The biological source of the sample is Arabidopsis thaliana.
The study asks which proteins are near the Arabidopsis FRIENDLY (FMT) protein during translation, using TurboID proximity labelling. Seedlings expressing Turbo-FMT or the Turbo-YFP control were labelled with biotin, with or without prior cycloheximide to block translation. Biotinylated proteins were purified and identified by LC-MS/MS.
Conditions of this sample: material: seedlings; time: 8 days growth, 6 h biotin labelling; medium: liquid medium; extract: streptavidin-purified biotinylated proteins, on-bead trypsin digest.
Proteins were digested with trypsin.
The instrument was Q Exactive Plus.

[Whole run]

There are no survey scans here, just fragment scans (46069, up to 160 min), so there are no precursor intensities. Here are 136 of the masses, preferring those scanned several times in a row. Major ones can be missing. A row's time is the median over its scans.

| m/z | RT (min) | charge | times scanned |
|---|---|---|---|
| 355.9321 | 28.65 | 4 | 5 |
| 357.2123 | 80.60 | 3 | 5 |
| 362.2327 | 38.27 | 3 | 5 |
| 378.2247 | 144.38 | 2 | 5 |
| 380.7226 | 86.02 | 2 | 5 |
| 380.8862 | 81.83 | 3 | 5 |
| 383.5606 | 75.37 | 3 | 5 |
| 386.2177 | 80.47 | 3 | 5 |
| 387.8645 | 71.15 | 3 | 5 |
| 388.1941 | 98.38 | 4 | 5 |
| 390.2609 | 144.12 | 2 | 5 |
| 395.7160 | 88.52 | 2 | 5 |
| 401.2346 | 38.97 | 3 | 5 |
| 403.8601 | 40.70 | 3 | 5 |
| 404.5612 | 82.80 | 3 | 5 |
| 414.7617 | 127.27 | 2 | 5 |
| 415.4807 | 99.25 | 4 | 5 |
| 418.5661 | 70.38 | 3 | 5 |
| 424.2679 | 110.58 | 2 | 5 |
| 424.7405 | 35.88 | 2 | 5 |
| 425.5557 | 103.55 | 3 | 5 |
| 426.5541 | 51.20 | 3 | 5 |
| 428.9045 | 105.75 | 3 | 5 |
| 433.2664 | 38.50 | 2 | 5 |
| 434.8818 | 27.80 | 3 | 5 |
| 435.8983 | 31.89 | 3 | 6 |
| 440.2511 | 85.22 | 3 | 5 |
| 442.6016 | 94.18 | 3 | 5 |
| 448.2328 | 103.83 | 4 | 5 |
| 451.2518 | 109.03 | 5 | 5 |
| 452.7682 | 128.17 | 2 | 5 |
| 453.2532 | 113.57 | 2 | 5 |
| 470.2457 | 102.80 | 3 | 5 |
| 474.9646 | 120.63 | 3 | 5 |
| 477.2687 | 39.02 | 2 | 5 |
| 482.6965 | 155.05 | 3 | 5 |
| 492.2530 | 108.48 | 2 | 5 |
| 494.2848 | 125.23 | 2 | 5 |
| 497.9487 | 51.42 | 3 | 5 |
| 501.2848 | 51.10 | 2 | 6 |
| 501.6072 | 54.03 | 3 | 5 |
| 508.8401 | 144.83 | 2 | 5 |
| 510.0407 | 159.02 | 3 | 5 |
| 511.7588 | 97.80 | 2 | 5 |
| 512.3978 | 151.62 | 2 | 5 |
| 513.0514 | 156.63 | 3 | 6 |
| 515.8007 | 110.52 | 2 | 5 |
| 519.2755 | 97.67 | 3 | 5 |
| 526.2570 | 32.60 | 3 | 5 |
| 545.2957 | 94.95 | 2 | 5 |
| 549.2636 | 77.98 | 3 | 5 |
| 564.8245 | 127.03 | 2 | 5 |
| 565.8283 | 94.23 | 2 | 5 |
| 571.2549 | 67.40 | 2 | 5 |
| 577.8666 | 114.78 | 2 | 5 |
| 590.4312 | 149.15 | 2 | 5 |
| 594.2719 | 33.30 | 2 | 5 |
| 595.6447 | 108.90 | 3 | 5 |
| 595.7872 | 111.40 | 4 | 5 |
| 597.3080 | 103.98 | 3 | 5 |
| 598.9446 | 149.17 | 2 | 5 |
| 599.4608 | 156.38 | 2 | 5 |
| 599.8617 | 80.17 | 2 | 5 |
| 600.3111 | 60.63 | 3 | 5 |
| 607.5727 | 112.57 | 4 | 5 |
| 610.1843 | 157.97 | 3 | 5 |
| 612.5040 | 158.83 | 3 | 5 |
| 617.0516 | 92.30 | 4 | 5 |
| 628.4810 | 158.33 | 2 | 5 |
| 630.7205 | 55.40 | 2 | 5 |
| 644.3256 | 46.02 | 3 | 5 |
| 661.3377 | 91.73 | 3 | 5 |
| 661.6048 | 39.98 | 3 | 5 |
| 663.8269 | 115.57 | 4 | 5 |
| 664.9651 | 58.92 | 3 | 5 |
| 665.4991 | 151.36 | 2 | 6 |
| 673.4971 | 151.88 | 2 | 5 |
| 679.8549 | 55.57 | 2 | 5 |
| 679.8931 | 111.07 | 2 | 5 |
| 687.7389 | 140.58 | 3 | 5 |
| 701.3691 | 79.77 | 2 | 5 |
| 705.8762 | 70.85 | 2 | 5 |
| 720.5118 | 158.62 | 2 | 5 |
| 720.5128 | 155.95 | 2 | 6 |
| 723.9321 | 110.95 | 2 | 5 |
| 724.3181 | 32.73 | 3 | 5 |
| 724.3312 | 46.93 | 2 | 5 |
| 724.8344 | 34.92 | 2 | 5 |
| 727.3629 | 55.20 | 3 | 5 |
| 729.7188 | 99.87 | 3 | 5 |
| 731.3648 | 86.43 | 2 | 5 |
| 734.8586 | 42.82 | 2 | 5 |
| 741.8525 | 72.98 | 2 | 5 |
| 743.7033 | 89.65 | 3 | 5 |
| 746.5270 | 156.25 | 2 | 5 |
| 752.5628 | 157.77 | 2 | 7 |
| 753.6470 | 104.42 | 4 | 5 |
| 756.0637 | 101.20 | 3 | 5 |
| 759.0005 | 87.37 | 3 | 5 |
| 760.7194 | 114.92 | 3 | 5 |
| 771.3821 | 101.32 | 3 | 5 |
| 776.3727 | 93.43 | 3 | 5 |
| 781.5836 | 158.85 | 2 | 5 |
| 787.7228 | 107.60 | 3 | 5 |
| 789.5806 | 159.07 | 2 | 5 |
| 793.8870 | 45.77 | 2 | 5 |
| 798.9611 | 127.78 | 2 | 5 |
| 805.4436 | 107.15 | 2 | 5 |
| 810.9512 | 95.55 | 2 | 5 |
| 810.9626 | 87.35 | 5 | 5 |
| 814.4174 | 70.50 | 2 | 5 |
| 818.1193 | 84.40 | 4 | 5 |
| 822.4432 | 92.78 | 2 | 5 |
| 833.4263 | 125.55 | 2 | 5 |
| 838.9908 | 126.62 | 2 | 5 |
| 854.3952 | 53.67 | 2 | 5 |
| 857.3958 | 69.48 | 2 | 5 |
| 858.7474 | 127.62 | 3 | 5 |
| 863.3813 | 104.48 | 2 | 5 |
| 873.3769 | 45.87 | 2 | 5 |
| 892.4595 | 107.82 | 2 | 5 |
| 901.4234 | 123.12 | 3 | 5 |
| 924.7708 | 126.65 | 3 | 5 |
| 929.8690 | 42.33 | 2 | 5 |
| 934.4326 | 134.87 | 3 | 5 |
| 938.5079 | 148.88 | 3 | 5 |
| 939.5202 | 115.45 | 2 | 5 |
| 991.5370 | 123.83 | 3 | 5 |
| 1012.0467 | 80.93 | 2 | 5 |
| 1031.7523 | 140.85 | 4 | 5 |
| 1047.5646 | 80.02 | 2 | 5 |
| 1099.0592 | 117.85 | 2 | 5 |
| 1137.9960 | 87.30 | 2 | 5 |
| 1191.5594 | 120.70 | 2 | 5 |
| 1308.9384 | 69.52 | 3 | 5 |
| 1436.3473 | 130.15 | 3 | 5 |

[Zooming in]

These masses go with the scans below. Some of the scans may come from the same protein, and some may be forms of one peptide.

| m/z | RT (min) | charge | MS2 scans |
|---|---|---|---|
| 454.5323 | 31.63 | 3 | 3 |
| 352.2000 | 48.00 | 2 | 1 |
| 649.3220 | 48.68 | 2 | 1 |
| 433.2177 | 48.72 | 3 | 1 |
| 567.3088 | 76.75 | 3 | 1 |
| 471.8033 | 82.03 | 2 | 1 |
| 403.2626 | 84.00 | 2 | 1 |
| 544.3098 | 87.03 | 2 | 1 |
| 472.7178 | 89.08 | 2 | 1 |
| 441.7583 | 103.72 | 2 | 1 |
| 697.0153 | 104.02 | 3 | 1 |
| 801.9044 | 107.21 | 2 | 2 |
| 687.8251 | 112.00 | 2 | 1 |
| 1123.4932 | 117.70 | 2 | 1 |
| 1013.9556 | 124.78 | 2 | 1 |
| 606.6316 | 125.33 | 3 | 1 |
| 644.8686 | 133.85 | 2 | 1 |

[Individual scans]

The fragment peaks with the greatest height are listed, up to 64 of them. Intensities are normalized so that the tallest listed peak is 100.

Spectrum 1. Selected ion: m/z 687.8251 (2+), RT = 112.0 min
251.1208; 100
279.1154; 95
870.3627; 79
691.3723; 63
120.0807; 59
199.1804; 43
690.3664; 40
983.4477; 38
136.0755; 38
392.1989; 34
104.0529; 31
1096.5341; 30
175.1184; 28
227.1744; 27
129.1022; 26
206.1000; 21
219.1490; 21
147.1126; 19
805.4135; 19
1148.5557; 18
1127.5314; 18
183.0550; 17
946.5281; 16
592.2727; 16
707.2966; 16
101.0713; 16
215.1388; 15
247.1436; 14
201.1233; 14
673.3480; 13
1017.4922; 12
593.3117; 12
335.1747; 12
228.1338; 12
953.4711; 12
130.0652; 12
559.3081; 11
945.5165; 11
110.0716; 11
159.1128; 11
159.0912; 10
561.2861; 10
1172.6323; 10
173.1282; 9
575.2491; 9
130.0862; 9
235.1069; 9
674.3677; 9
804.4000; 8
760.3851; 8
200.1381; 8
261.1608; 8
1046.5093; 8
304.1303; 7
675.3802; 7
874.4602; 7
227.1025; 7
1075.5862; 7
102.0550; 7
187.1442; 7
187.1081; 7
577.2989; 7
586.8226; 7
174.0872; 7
Annotated peaks: {"a2": 251.1208, "b2": 279.1154, "y7": 870.3627, "imm(F)": 120.0807, "internal LI-CO": 199.1804, "y8": 983.4477, "imm(Y)": 136.0755, "b3": 392.1989, "imm(M)": 104.0529, "y9": 1096.5341, "internal LI": 227.1744, "y1-H2O": 129.1022, "y1": 147.1126, "y5": 592.2727, "y6": 707.2966, "imm(Q)": 101.0713, "y3": 335.1747, "y5-NH3": 575.2491, "y1-NH3": 130.0862, "internal FL": 261.1608, "imm(E)": 102.0550}
Best match: MFLIYDQEGMK
Match probability: 0.99
From: Inositol-tetrakisphosphate 1-kinase 1 (ITPK1, Q9SBA5)

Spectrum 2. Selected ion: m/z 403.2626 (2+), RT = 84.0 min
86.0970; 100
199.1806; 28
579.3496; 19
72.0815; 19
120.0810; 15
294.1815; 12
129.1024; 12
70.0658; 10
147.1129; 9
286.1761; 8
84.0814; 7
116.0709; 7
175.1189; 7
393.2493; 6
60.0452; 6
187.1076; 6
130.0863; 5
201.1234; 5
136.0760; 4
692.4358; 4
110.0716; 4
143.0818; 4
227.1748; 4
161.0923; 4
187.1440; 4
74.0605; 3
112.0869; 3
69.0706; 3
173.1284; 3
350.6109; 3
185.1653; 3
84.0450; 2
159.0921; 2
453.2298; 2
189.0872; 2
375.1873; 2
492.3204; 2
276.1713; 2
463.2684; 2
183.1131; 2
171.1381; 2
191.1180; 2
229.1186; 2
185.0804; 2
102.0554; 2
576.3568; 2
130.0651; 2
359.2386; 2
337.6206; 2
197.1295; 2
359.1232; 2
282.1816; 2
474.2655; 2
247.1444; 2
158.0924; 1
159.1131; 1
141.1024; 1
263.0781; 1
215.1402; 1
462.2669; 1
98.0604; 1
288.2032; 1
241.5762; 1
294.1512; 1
Annotated peaks: {"imm(L/I)": 86.0970, "a2": 199.1806, "y5": 579.3496, "imm(V)": 72.0815, "imm(F)": 120.0810, "y2": 294.1815, "y1-H2O": 129.1024, "y1": 147.1129, "internal SVV": 286.1761, "imm(K-NH3)": 84.0814, "y3": 393.2493, "imm(S)": 60.0452, "internal SV": 187.1076, "y1-NH3": 130.0863, "internal IS": 201.1234, "y6": 692.4358, "b2": 227.1748, "internal IS-CO": 173.1284, "y4": 492.3204, "y2-H2O": 276.1713, "internal IS-H2O": 183.1131, "internal VF": 247.1444, "internal SV-CO": 159.1131}
Best match: IISVVFK
Match probability: 0.99
From: Glutathione gamma-glutamylcysteinyltransferase 1 (PCS1, Q9S7Z3)

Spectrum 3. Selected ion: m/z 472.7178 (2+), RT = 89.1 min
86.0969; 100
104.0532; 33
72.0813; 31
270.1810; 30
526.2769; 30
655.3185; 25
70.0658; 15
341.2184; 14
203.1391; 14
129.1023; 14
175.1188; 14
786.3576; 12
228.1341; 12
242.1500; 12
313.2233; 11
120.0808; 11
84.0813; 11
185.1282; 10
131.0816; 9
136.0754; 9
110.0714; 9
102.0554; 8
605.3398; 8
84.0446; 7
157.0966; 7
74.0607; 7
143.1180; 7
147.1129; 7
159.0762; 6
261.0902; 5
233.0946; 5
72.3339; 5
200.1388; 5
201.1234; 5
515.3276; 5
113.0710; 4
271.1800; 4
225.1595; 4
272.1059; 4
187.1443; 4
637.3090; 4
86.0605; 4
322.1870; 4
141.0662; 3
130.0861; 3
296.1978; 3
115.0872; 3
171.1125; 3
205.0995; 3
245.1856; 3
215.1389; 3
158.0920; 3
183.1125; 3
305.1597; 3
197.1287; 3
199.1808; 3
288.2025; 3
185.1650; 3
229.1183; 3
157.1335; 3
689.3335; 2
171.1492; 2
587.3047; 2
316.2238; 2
Annotated peaks: {"imm(M)": 104.0532, "y4": 526.2769, "y5": 655.3185, "y1": 175.1188, "y6": 786.3576, "imm(F)": 120.0808, "a2": 131.0816, "imm(E)": 102.0554, "imm(E-H2O)": 84.0446, "imm(T)": 74.0607, "b2": 159.0762, "b3-H2O": 272.1059, "y5-H2O": 637.3090, "y2": 322.1870, "b2-H2O": 141.0662, "y1-NH3": 158.0920, "y2-NH3": 305.1597}
Best match: GTMEGFFR
Match probability: 0.99
From: Glutathione gamma-glutamylcysteinyltransferase 1 (PCS1, Q9S7Z3)

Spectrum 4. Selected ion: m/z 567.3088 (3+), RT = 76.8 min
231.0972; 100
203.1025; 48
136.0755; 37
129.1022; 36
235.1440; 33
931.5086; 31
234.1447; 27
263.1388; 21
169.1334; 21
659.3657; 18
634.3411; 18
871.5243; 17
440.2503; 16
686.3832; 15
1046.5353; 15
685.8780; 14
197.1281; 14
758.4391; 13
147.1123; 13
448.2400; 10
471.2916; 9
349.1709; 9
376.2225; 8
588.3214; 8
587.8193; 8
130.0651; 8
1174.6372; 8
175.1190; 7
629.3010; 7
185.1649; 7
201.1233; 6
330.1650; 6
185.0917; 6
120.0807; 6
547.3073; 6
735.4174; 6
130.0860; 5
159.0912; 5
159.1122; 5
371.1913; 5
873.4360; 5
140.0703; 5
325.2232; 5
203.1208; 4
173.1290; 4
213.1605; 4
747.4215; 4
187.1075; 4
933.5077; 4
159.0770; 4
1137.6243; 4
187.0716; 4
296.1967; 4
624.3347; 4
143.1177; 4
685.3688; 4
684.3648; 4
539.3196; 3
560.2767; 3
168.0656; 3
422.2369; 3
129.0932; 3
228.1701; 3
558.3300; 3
Annotated peaks: {"b2": 231.0972, "a2": 203.1025, "y1-H2O": 129.1022, "y9": 931.5086, "y2": 234.1447, "internal VP-CO": 169.1334, "y6": 634.3411, "internal PVKD": 440.2503, "y13(2+) isotope": 686.3832, "y10": 1046.5353, "y13(2+)": 685.8780, "internal VP": 197.1281, "y1": 147.1123, "y4": 448.2400, "y3": 349.1709, "y11(2+) isotope": 588.3214, "y11(2+)": 587.8193, "y11": 1174.6372, "internal SL": 201.1233, "b3": 330.1650, "internal PS": 185.0917, "y5": 547.3073, "y14(2+)": 735.4174, "y1-NH3": 130.0860, "internal SV-CO": 159.1122, "internal PVK": 325.2232, "internal SL-CO": 173.1290, "y7": 747.4215, "internal SV": 187.1075, "internal VPV": 296.1967, "internal PVKDPS": 624.3347, "internal VK": 228.1701}
Best match: TEVPVKDPSLSVVDSK
Match probability: 0.99
From: GLABRA2 expression modulator (GEM, Q8S8F8)

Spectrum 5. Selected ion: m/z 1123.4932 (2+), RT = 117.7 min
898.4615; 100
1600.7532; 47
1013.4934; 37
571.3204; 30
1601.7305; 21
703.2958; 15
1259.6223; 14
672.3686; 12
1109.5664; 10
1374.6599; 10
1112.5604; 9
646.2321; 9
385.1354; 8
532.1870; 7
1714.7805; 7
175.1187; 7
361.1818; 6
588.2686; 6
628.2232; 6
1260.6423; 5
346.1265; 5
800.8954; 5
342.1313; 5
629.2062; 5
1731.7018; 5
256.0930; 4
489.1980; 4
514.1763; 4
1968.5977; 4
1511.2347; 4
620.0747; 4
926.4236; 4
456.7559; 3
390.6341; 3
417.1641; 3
Annotated peaks: {"y8": 898.4615, "y14": 1600.7532, "y9": 1013.4934, "y5": 571.3204, "internal PEDFVD": 703.2958, "y11": 1259.6223, "y6": 672.3686, "y12": 1374.6599, "y10": 1112.5604, "b6": 646.2321, "b4-H2O": 385.1354, "b5": 532.1870, "y15": 1714.7805, "y1": 175.1187, "y3": 361.1818, "internal PEDFV": 588.2686, "b6-H2O": 628.2232, "internal SEE": 346.1265, "internal PED": 342.1313, "b6-NH3": 629.2062, "b3-H2O": 256.0930, "internal PEDF": 489.1980, "b5-H2O": 514.1763, "internal ASEE": 417.1641}
Best match: DASEENPEDFVDPETPLGER
Match probability: 0.99
From: Valine--tRNA ligase, mitochondrial 1 (TWN2, P93736)

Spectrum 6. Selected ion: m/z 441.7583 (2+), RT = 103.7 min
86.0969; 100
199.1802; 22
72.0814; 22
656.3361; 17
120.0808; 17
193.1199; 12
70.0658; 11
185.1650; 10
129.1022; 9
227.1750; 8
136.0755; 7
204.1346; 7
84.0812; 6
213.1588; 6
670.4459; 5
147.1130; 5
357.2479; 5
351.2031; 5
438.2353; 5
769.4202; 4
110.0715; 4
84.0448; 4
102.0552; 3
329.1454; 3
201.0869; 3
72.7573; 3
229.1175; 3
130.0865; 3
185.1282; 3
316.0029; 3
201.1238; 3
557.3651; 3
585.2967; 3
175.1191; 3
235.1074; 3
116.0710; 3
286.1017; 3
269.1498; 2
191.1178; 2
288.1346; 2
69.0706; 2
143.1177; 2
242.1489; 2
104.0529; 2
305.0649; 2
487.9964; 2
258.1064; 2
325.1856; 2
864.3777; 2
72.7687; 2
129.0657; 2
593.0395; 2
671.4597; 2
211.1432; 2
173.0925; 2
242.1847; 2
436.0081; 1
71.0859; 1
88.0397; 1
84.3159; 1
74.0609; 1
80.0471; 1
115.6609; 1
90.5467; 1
Annotated peaks: {"imm(L/I)": 86.0969, "a2": 199.1802, "y6": 656.3361, "imm(F)": 120.0808, "y1-H2O": 129.1022, "b2": 227.1750, "y2": 204.1346, "imm(K-NH3)": 84.0812, "y1": 147.1130, "y3": 351.2031, "y4": 438.2353, "y7": 769.4202, "y1-NH3": 130.0865, "internal LA": 185.1282, "y5": 585.2967, "internal FS": 235.1074}
Best match: ILAFSFGK
Match probability: 0.99
From: RIC1 C-terminal alpha solenoid region domain-containing protein (C24_LOCUS16402, A0A5S9XMS9)

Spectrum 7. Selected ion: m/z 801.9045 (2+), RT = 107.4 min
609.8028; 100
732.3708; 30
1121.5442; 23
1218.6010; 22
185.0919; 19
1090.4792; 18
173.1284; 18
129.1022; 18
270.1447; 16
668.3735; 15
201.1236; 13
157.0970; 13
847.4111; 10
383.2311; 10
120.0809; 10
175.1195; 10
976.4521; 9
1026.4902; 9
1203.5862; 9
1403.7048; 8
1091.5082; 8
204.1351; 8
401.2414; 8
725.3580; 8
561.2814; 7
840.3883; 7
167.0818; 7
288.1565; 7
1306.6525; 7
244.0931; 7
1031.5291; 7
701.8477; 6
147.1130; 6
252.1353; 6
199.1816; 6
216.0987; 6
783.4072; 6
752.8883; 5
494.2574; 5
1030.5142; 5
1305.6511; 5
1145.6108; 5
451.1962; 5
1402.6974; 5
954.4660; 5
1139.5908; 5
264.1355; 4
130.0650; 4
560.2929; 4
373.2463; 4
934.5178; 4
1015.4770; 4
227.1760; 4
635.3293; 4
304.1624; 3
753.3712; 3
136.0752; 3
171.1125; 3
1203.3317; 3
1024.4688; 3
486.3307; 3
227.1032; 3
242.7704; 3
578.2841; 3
Annotated peaks: {"y12(2+)": 609.8028, "y11": 1121.5442, "y12": 1218.6010, "a2": 173.1284, "y1-H2O": 129.1022, "b2": 201.1236, "imm(F)": 120.0809, "y2": 204.1351, "y7": 725.3580, "y11(2+)": 561.2814, "y8": 840.3883, "y13 isotope": 1306.6525, "y14(2+)": 701.8477, "y1": 147.1130, "y13": 1305.6511, "y14": 1402.6974, "y6": 578.2841}
Best match: SLPSPPAIDFSSAEGK
Match probability: 0.99
From: Glutathione gamma-glutamylcysteinyltransferase 1 (PCS1, Q9S7Z3)
Likely interfering peptide: LSSLLNEDPAIM[+15.9949]ER, 2+, precursor 802.40. Ions: y1 175.1195, b3 288.1565, y2 304.1624, b4 401.2414, y3 451.1962, y6 732.3708

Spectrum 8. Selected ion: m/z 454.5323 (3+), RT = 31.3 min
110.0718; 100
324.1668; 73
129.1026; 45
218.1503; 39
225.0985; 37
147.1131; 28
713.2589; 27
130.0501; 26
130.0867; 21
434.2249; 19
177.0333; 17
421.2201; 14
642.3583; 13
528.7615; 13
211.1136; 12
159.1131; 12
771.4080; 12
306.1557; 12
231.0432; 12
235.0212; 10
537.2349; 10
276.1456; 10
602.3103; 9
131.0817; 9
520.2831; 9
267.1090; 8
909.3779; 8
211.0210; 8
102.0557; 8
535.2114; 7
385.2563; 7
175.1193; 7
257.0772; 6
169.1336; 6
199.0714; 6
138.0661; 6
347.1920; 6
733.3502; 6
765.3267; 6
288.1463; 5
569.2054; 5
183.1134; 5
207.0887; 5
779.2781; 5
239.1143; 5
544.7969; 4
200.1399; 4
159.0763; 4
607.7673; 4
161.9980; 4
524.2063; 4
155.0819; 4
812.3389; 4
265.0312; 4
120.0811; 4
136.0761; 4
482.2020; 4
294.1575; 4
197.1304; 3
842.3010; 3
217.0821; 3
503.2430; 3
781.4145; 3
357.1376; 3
Annotated peaks: none
Best match: no reliable match

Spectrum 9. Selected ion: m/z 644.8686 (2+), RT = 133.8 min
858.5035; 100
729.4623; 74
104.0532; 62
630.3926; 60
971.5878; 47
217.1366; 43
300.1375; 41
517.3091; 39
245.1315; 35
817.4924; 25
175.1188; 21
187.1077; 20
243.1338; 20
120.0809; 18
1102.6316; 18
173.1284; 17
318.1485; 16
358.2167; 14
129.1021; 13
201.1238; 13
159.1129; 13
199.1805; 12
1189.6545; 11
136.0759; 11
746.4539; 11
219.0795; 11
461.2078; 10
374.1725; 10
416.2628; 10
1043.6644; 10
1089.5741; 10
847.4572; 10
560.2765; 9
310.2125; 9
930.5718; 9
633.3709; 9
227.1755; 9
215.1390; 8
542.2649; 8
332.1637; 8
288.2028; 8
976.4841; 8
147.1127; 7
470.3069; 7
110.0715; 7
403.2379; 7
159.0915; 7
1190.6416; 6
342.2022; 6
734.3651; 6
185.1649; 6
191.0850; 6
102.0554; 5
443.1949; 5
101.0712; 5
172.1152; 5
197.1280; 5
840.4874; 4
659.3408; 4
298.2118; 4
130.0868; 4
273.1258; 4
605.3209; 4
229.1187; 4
Annotated peaks: {"y7": 858.5035, "y6": 729.4623, "imm(M)": 104.0532, "y5": 630.3926, "y8": 971.5878, "b3-H2O": 300.1375, "y4": 517.3091, "y1": 175.1188, "b2": 187.1077, "internal LE": 243.1338, "y9": 1102.6316, "b3": 318.1485, "internal EV-CO": 201.1238, "a2": 159.1129, "y10": 1189.6545, "internal SM": 219.0795, "internal SMLE": 461.2078, "internal MLE": 374.1725, "y3": 416.2628, "b5": 560.2765, "internal IT": 215.1390, "b5-H2O": 542.2649, "internal SML": 332.1637, "y2": 288.2028, "internal LEV": 342.2022, "internal SM-CO": 191.0850, "imm(E)": 102.0554, "imm(Q)": 101.0712, "internal IT-H2O": 197.1280, "y7-H2O": 840.4874, "b6": 659.3408, "internal EV": 229.1187}
Best match: VSMLEVITQLR
Match probability: 0.99
From: Inositol-tetrakisphosphate 1-kinase 1 (ITPK1, Q9SBA5)
Likely interfering peptide: MILIALYPVVR, 2+, precursor 644.40. Ions: b2 245.1315, b3 358.2167, y4 470.3069, y5 633.3709, y6 746.4539, y7 817.4924, y8 930.5718, y9 1043.6644

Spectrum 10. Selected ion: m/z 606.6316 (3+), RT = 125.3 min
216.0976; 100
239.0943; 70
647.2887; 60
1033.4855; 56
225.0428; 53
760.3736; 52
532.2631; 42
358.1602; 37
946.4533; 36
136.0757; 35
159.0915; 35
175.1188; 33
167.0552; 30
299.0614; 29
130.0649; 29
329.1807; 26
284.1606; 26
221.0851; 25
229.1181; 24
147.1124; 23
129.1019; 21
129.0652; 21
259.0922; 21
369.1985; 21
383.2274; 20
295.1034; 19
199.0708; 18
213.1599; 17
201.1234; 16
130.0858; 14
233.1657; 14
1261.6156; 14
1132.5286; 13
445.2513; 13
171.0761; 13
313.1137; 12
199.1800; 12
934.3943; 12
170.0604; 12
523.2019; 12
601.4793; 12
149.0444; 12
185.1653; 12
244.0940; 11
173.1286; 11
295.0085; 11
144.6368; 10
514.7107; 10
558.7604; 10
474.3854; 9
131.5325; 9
Annotated peaks: {"b2": 216.0976, "y5": 647.2887, "y8": 1033.4855, "y6": 760.3736, "y4": 532.2631, "internal VEE": 358.1602, "y7": 946.4533, "imm(Y)": 136.0757, "imm(W)": 159.0915, "y1": 175.1188, "b3": 329.1807, "internal VE": 229.1181, "internal EE": 259.0922, "y3": 369.1985, "b2-NH3": 199.0708, "internal LV": 213.1599, "internal VE-CO": 201.1234, "internal LV-CO": 185.1653}
Best match: TNLVEEVSWLDYGHR
Match probability: 0.99
From: RIC1 C-terminal alpha solenoid region domain-containing protein (C24_LOCUS16402, A0A5S9XMS9)

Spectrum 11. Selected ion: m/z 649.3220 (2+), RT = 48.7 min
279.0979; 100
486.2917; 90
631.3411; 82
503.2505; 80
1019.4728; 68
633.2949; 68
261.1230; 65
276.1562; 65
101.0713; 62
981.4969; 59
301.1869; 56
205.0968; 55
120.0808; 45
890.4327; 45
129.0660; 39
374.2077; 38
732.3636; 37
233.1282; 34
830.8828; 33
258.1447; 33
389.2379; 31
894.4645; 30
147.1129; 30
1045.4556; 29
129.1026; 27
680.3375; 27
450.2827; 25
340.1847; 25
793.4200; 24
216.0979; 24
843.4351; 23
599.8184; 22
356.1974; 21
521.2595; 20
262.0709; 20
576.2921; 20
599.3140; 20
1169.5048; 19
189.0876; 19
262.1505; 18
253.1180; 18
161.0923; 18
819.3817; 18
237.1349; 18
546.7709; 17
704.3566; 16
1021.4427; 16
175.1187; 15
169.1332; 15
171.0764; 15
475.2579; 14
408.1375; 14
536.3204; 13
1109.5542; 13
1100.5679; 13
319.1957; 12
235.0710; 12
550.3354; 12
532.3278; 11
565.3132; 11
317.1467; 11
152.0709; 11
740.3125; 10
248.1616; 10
Annotated peaks: {"imm(Q)": 101.0713, "y8": 981.4969, "imm(F)": 120.0808, "y7": 894.4645, "y1": 147.1129, "y1-H2O": 129.1026, "y5": 680.3375, "y3": 450.2827, "y6": 793.4200, "b2": 189.0876, "a2": 161.0923, "y9-NH3(2+)": 546.7709, "b2-H2O": 171.0764, "y9": 1109.5542, "y4": 565.3132, "b3": 317.1467}
Best match: TSQSTIDDFRK
Match probability: 0.99
From: Glutathione gamma-glutamylcysteinyltransferase 1 (PCS1, Q9S7Z3)

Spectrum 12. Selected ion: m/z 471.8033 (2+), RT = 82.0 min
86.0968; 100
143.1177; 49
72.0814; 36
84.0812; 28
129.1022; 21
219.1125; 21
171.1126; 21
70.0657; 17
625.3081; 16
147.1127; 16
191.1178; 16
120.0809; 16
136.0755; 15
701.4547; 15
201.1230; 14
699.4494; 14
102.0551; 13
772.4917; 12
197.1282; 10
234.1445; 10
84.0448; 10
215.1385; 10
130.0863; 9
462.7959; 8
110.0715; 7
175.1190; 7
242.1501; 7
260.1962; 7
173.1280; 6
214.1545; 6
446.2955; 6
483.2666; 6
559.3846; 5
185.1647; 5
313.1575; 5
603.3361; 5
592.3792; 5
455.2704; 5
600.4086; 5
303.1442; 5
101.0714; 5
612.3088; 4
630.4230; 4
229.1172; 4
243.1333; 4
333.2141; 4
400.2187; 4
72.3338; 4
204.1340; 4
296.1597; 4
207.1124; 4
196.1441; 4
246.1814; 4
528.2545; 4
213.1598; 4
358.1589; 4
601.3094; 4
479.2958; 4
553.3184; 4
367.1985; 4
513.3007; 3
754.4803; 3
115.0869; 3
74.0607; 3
Annotated peaks: {"imm(L/I)": 86.0968, "imm(V)": 72.0814, "imm(K-NH3)": 84.0812, "y1-H2O": 129.1022, "y1": 147.1127, "y7": 701.4547, "y2": 234.1445, "imm(Q-NH3)": 84.0448, "y4-NH3(2+)": 215.1385, "y1-NH3": 130.0863, "prec-H2O(2+)": 462.7959, "b2": 242.1501, "a2": 214.1545, "y4": 446.2955, "y5": 559.3846, "b6-H2O": 592.3792, "a1": 101.0714, "y6": 630.4230, "y3": 333.2141, "b3-NH3": 296.1597, "b5-H2O": 479.2958, "b4-NH3": 367.1985}
Best match: QLAALLVSK
Match probability: 0.90
Other candidates: GLATVQILK (0.10)

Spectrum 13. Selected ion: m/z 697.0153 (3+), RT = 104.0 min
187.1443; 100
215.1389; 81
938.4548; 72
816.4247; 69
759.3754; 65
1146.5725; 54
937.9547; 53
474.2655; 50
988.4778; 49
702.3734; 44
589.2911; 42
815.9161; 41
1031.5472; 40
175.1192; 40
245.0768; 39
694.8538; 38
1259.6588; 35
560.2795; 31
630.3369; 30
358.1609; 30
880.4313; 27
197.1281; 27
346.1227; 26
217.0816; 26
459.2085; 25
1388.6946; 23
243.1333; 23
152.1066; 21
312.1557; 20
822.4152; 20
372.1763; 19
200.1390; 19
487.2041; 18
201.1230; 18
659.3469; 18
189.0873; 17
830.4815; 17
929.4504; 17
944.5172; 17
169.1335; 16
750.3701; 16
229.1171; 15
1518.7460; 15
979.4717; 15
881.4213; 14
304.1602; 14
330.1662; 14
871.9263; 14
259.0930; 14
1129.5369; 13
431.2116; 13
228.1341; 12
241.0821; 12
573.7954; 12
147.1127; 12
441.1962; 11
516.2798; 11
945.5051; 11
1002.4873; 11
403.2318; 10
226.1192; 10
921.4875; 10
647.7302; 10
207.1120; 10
Annotated peaks: {"a2": 187.1443, "b2": 215.1389, "y16(2+) isotope": 938.4548, "y14(2+) isotope": 816.4247, "y13(2+)": 759.3754, "y10": 1146.5725, "y16(2+)": 937.9547, "y4": 474.2655, "y17(2+)": 988.4778, "y6": 702.3734, "y5": 589.2911, "y14(2+)": 815.9161, "y9": 1031.5472, "y1": 175.1192, "internal DE": 245.0768, "y12(2+)": 694.8538, "y11": 1259.6588, "y11(2+)": 630.3369, "internal DEL": 358.1609, "y15(2+)": 880.4313, "b2-H2O": 197.1281, "internal TDE": 346.1227, "internal TD": 217.0816, "b4": 459.2085, "y12": 1388.6946, "internal EL": 243.1333, "b3-H2O": 312.1557, "internal ELE": 372.1763, "internal DELE": 487.2041, "internal LD-CO": 201.1230, "internal TD-CO": 189.0873, "y7": 830.4815, "y16-NH3(2+)": 929.4504, "y8": 944.5172, "y13-H2O(2+)": 750.3701, "internal LD": 229.1171, "y17-H2O(2+)": 979.4717, "y2": 304.1602, "b3": 330.1662, "y15-NH3(2+)": 871.9263, "internal EE": 259.0930, "y10-NH3": 1129.5369, "a4": 431.2116, "internal EE-H2O": 241.0821, "y10(2+)": 573.7954, "b4-H2O": 441.1962, "y9(2+)": 516.2798, "y3": 403.2318}
Best match: LTDELEELDSNKLDAVER
Match probability: 0.99
From: Beta carbonic anhydrase 3 (BCA3, Q9ZUC2)

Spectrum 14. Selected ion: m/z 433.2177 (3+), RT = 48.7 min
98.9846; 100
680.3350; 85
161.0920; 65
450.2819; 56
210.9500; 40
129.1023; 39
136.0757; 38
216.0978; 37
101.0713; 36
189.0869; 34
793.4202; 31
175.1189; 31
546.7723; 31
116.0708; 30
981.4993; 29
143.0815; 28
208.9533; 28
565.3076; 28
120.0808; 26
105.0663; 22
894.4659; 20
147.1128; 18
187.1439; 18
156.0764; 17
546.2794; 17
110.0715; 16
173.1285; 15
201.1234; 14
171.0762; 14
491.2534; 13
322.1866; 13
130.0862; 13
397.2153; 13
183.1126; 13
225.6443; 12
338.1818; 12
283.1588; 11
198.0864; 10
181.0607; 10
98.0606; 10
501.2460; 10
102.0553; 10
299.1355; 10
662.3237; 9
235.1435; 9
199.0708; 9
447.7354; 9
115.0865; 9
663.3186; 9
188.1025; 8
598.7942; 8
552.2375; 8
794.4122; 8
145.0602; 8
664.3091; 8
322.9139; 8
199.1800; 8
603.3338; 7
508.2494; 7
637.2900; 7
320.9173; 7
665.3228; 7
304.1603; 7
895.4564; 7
The same neutral mass as scan 11, at another charge and at about the same time. The peaks in common include scan 11's b2, y1, y3, y4, y5, y6, y7 and y8.
Annotated peaks: {"y5": 680.3350, "a2": 161.0920, "y3": 450.2819, "y1-H2O": 129.1023, "internal SQ": 216.0978, "imm(Q)": 101.0713, "b2": 189.0869, "y6": 793.4202, "y9-NH3(2+)": 546.7723, "y8": 981.4993, "y4": 565.3076, "imm(F)": 120.0808, "y7": 894.4659, "y1": 147.1128, "y9-H2O(2+)": 546.2794, "b2-H2O": 171.0762, "y8(2+)": 491.2534, "y1-NH3": 130.0862, "y6(2+)": 397.2153, "y3(2+)": 225.6443, "y4(2+)": 283.1588, "internal SQ-H2O": 198.0864, "b3-H2O": 299.1355, "y5-H2O": 662.3237, "y7(2+)": 447.7354, "internal SQ-CO": 188.1025, "y10(2+)": 598.7942}
Best match: TSQSTIDDFRK
Match probability: 0.99
From: Glutathione gamma-glutamylcysteinyltransferase 1 (PCS1, Q9S7Z3)

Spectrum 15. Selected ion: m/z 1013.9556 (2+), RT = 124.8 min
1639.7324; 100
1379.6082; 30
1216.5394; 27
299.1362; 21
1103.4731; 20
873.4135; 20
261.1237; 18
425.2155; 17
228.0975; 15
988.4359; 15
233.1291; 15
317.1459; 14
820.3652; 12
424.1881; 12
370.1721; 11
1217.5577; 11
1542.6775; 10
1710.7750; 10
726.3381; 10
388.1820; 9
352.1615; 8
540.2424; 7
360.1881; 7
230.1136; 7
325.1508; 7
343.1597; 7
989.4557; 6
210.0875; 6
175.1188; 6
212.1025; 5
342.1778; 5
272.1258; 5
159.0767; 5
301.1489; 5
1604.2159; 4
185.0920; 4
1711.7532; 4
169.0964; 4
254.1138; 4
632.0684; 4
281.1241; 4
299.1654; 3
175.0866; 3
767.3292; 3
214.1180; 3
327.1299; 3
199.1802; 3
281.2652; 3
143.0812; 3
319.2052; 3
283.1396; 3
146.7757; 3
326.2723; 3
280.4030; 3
Annotated peaks: {"y13": 1639.7324, "y11": 1379.6082, "y10": 1216.5394, "b4-H2O": 299.1362, "y9": 1103.4731, "y7": 873.4135, "internal PY": 261.1237, "y3": 425.2155, "b3-H2O": 228.0975, "y8": 988.4359, "internal PY-CO": 233.1291, "b4": 317.1459, "y13(2+)": 820.3652, "internal PYY": 424.1881, "b5-H2O": 370.1721, "y12": 1542.6775, "y14": 1710.7750, "y6": 726.3381, "b5": 388.1820, "y4": 540.2424, "a5": 360.1881, "internal SAA": 230.1136, "y1": 175.1188, "internal SAA-H2O": 212.1025, "b2": 159.0767, "internal AP": 169.0964, "internal PYYLDD": 767.3292, "internal AA": 143.0812}
Best match: ASSAAPYYLDDFSVDSYR
Match probability: 0.99
From: Phospholipase A I (PLA1, F4HX15)

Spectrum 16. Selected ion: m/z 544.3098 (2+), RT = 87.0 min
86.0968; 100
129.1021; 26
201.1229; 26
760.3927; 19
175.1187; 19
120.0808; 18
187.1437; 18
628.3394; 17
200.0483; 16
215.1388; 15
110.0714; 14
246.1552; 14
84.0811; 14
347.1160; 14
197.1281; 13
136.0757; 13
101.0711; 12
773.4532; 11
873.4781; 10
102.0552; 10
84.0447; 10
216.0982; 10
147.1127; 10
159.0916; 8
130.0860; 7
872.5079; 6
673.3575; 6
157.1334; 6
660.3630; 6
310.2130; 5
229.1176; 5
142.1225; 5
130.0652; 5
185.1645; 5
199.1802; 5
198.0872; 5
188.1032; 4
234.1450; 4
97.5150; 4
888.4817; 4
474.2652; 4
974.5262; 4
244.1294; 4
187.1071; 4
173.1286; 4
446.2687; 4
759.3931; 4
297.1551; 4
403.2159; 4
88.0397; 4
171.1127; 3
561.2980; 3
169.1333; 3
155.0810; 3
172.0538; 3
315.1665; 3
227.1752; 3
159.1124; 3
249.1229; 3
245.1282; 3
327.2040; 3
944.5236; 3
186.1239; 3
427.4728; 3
Annotated peaks: {"imm(L/I)": 86.0968, "y7": 760.3927, "y1": 175.1187, "a2": 187.1437, "b2": 215.1388, "y2": 246.1552, "b2-H2O": 197.1281, "imm(Q)": 101.0711, "y8": 873.4781, "imm(Q-NH3)": 84.0447, "y6": 673.3575, "b3-H2O": 310.2130, "y4": 474.2652, "y9": 974.5262, "imm(D)": 88.0397}
Best match: LTLSQAIDAR
Match probability: 0.99
From: Myosin-3 (VIII-A, F4I507)

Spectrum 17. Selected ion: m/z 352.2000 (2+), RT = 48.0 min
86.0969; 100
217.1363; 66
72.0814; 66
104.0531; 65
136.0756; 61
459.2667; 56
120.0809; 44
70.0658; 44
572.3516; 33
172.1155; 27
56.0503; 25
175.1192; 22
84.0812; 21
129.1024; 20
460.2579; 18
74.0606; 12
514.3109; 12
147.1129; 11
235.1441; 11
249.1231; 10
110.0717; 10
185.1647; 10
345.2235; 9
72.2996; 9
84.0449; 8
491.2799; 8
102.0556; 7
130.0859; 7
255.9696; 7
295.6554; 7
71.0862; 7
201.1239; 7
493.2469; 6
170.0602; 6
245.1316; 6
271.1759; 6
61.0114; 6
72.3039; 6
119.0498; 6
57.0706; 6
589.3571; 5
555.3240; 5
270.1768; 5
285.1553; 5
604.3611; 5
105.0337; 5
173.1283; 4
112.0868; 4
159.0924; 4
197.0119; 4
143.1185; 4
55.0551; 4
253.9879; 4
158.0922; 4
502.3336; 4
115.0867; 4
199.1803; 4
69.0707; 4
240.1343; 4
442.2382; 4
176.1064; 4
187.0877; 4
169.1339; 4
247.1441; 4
Annotated peaks: {"imm(L/I)": 86.0969, "a2": 217.1363, "imm(V)": 72.0814, "imm(M)": 104.0531, "y5": 459.2667, "y6": 572.3516, "y1": 175.1192, "y3": 345.2235, "b2": 245.1316, "y6-NH3": 555.3240, "internal GGVA": 285.1553, "imm(R-NH3)": 112.0868, "y1-NH3": 158.0922, "y5-NH3": 442.2382}
Best match: MIGGVAR
Match probability: 0.90
From: Cysteine-rich receptor-like protein kinase 28 (CRK28, O65405)

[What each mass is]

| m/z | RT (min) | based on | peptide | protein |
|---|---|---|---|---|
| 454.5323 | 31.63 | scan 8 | not assigned | - |
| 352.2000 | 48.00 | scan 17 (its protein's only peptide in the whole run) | MIGGVAR | CRK28 (rests on one peptide) |
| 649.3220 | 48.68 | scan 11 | TSQSTIDDFRK | PCS1 |
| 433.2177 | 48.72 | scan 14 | TSQSTIDDFRK | PCS1 |
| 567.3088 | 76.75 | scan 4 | TEVPVKDPSLSVVDSK | GEM |
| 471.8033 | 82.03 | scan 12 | QLAALLVSK | - |
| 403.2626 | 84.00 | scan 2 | IISVVFK | PCS1 |
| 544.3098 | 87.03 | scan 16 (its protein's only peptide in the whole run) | LTLSQAIDAR | VIII-A (rests on one peptide) |
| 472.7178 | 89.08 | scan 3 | GTMEGFFR | PCS1 |
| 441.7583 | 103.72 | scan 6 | ILAFSFGK | RIC1 C-terminal alpha solenoid region domain-containing protein (A0A5S9XMS9) |
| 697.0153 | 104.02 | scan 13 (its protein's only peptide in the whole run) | LTDELEELDSNKLDAVER | BCA3 (rests on one peptide) |
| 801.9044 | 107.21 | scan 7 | SLPSPPAIDFSSAEGK | PCS1 |
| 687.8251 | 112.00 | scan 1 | MFLIYDQEGMK | ITPK1 |
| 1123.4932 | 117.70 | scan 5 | DASEENPEDFVDPETPLGER | TWN2 |
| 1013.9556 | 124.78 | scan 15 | ASSAAPYYLDDFSVDSYR | PLA1 |
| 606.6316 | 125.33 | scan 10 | TNLVEEVSWLDYGHR | RIC1 C-terminal alpha solenoid region domain-containing protein (A0A5S9XMS9) |
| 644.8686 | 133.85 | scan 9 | VSMLEVITQLR | ITPK1 |

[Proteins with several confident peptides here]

- Scans 1 and 9: 2 peptides of Inositol-tetrakisphosphate 1-kinase 1 (ITPK1, Q9SBA5). These scans cover residues 96-106 and 158-168 of its 319 residues.
- Scans 2, 3, 7, 11 and 14: 4 peptides of Glutathione gamma-glutamylcysteinyltransferase 1 (PCS1, Q9S7Z3). These scans cover residues 10-25, 35-42, 123-133 and 262-268 of its 485 residues.
- Scans 6 and 10: 2 peptides of RIC1 C-terminal alpha solenoid region domain-containing protein (C24_LOCUS16402, A0A5S9XMS9). These scans cover residues 395-402 and 673-687 of its 1686 residues.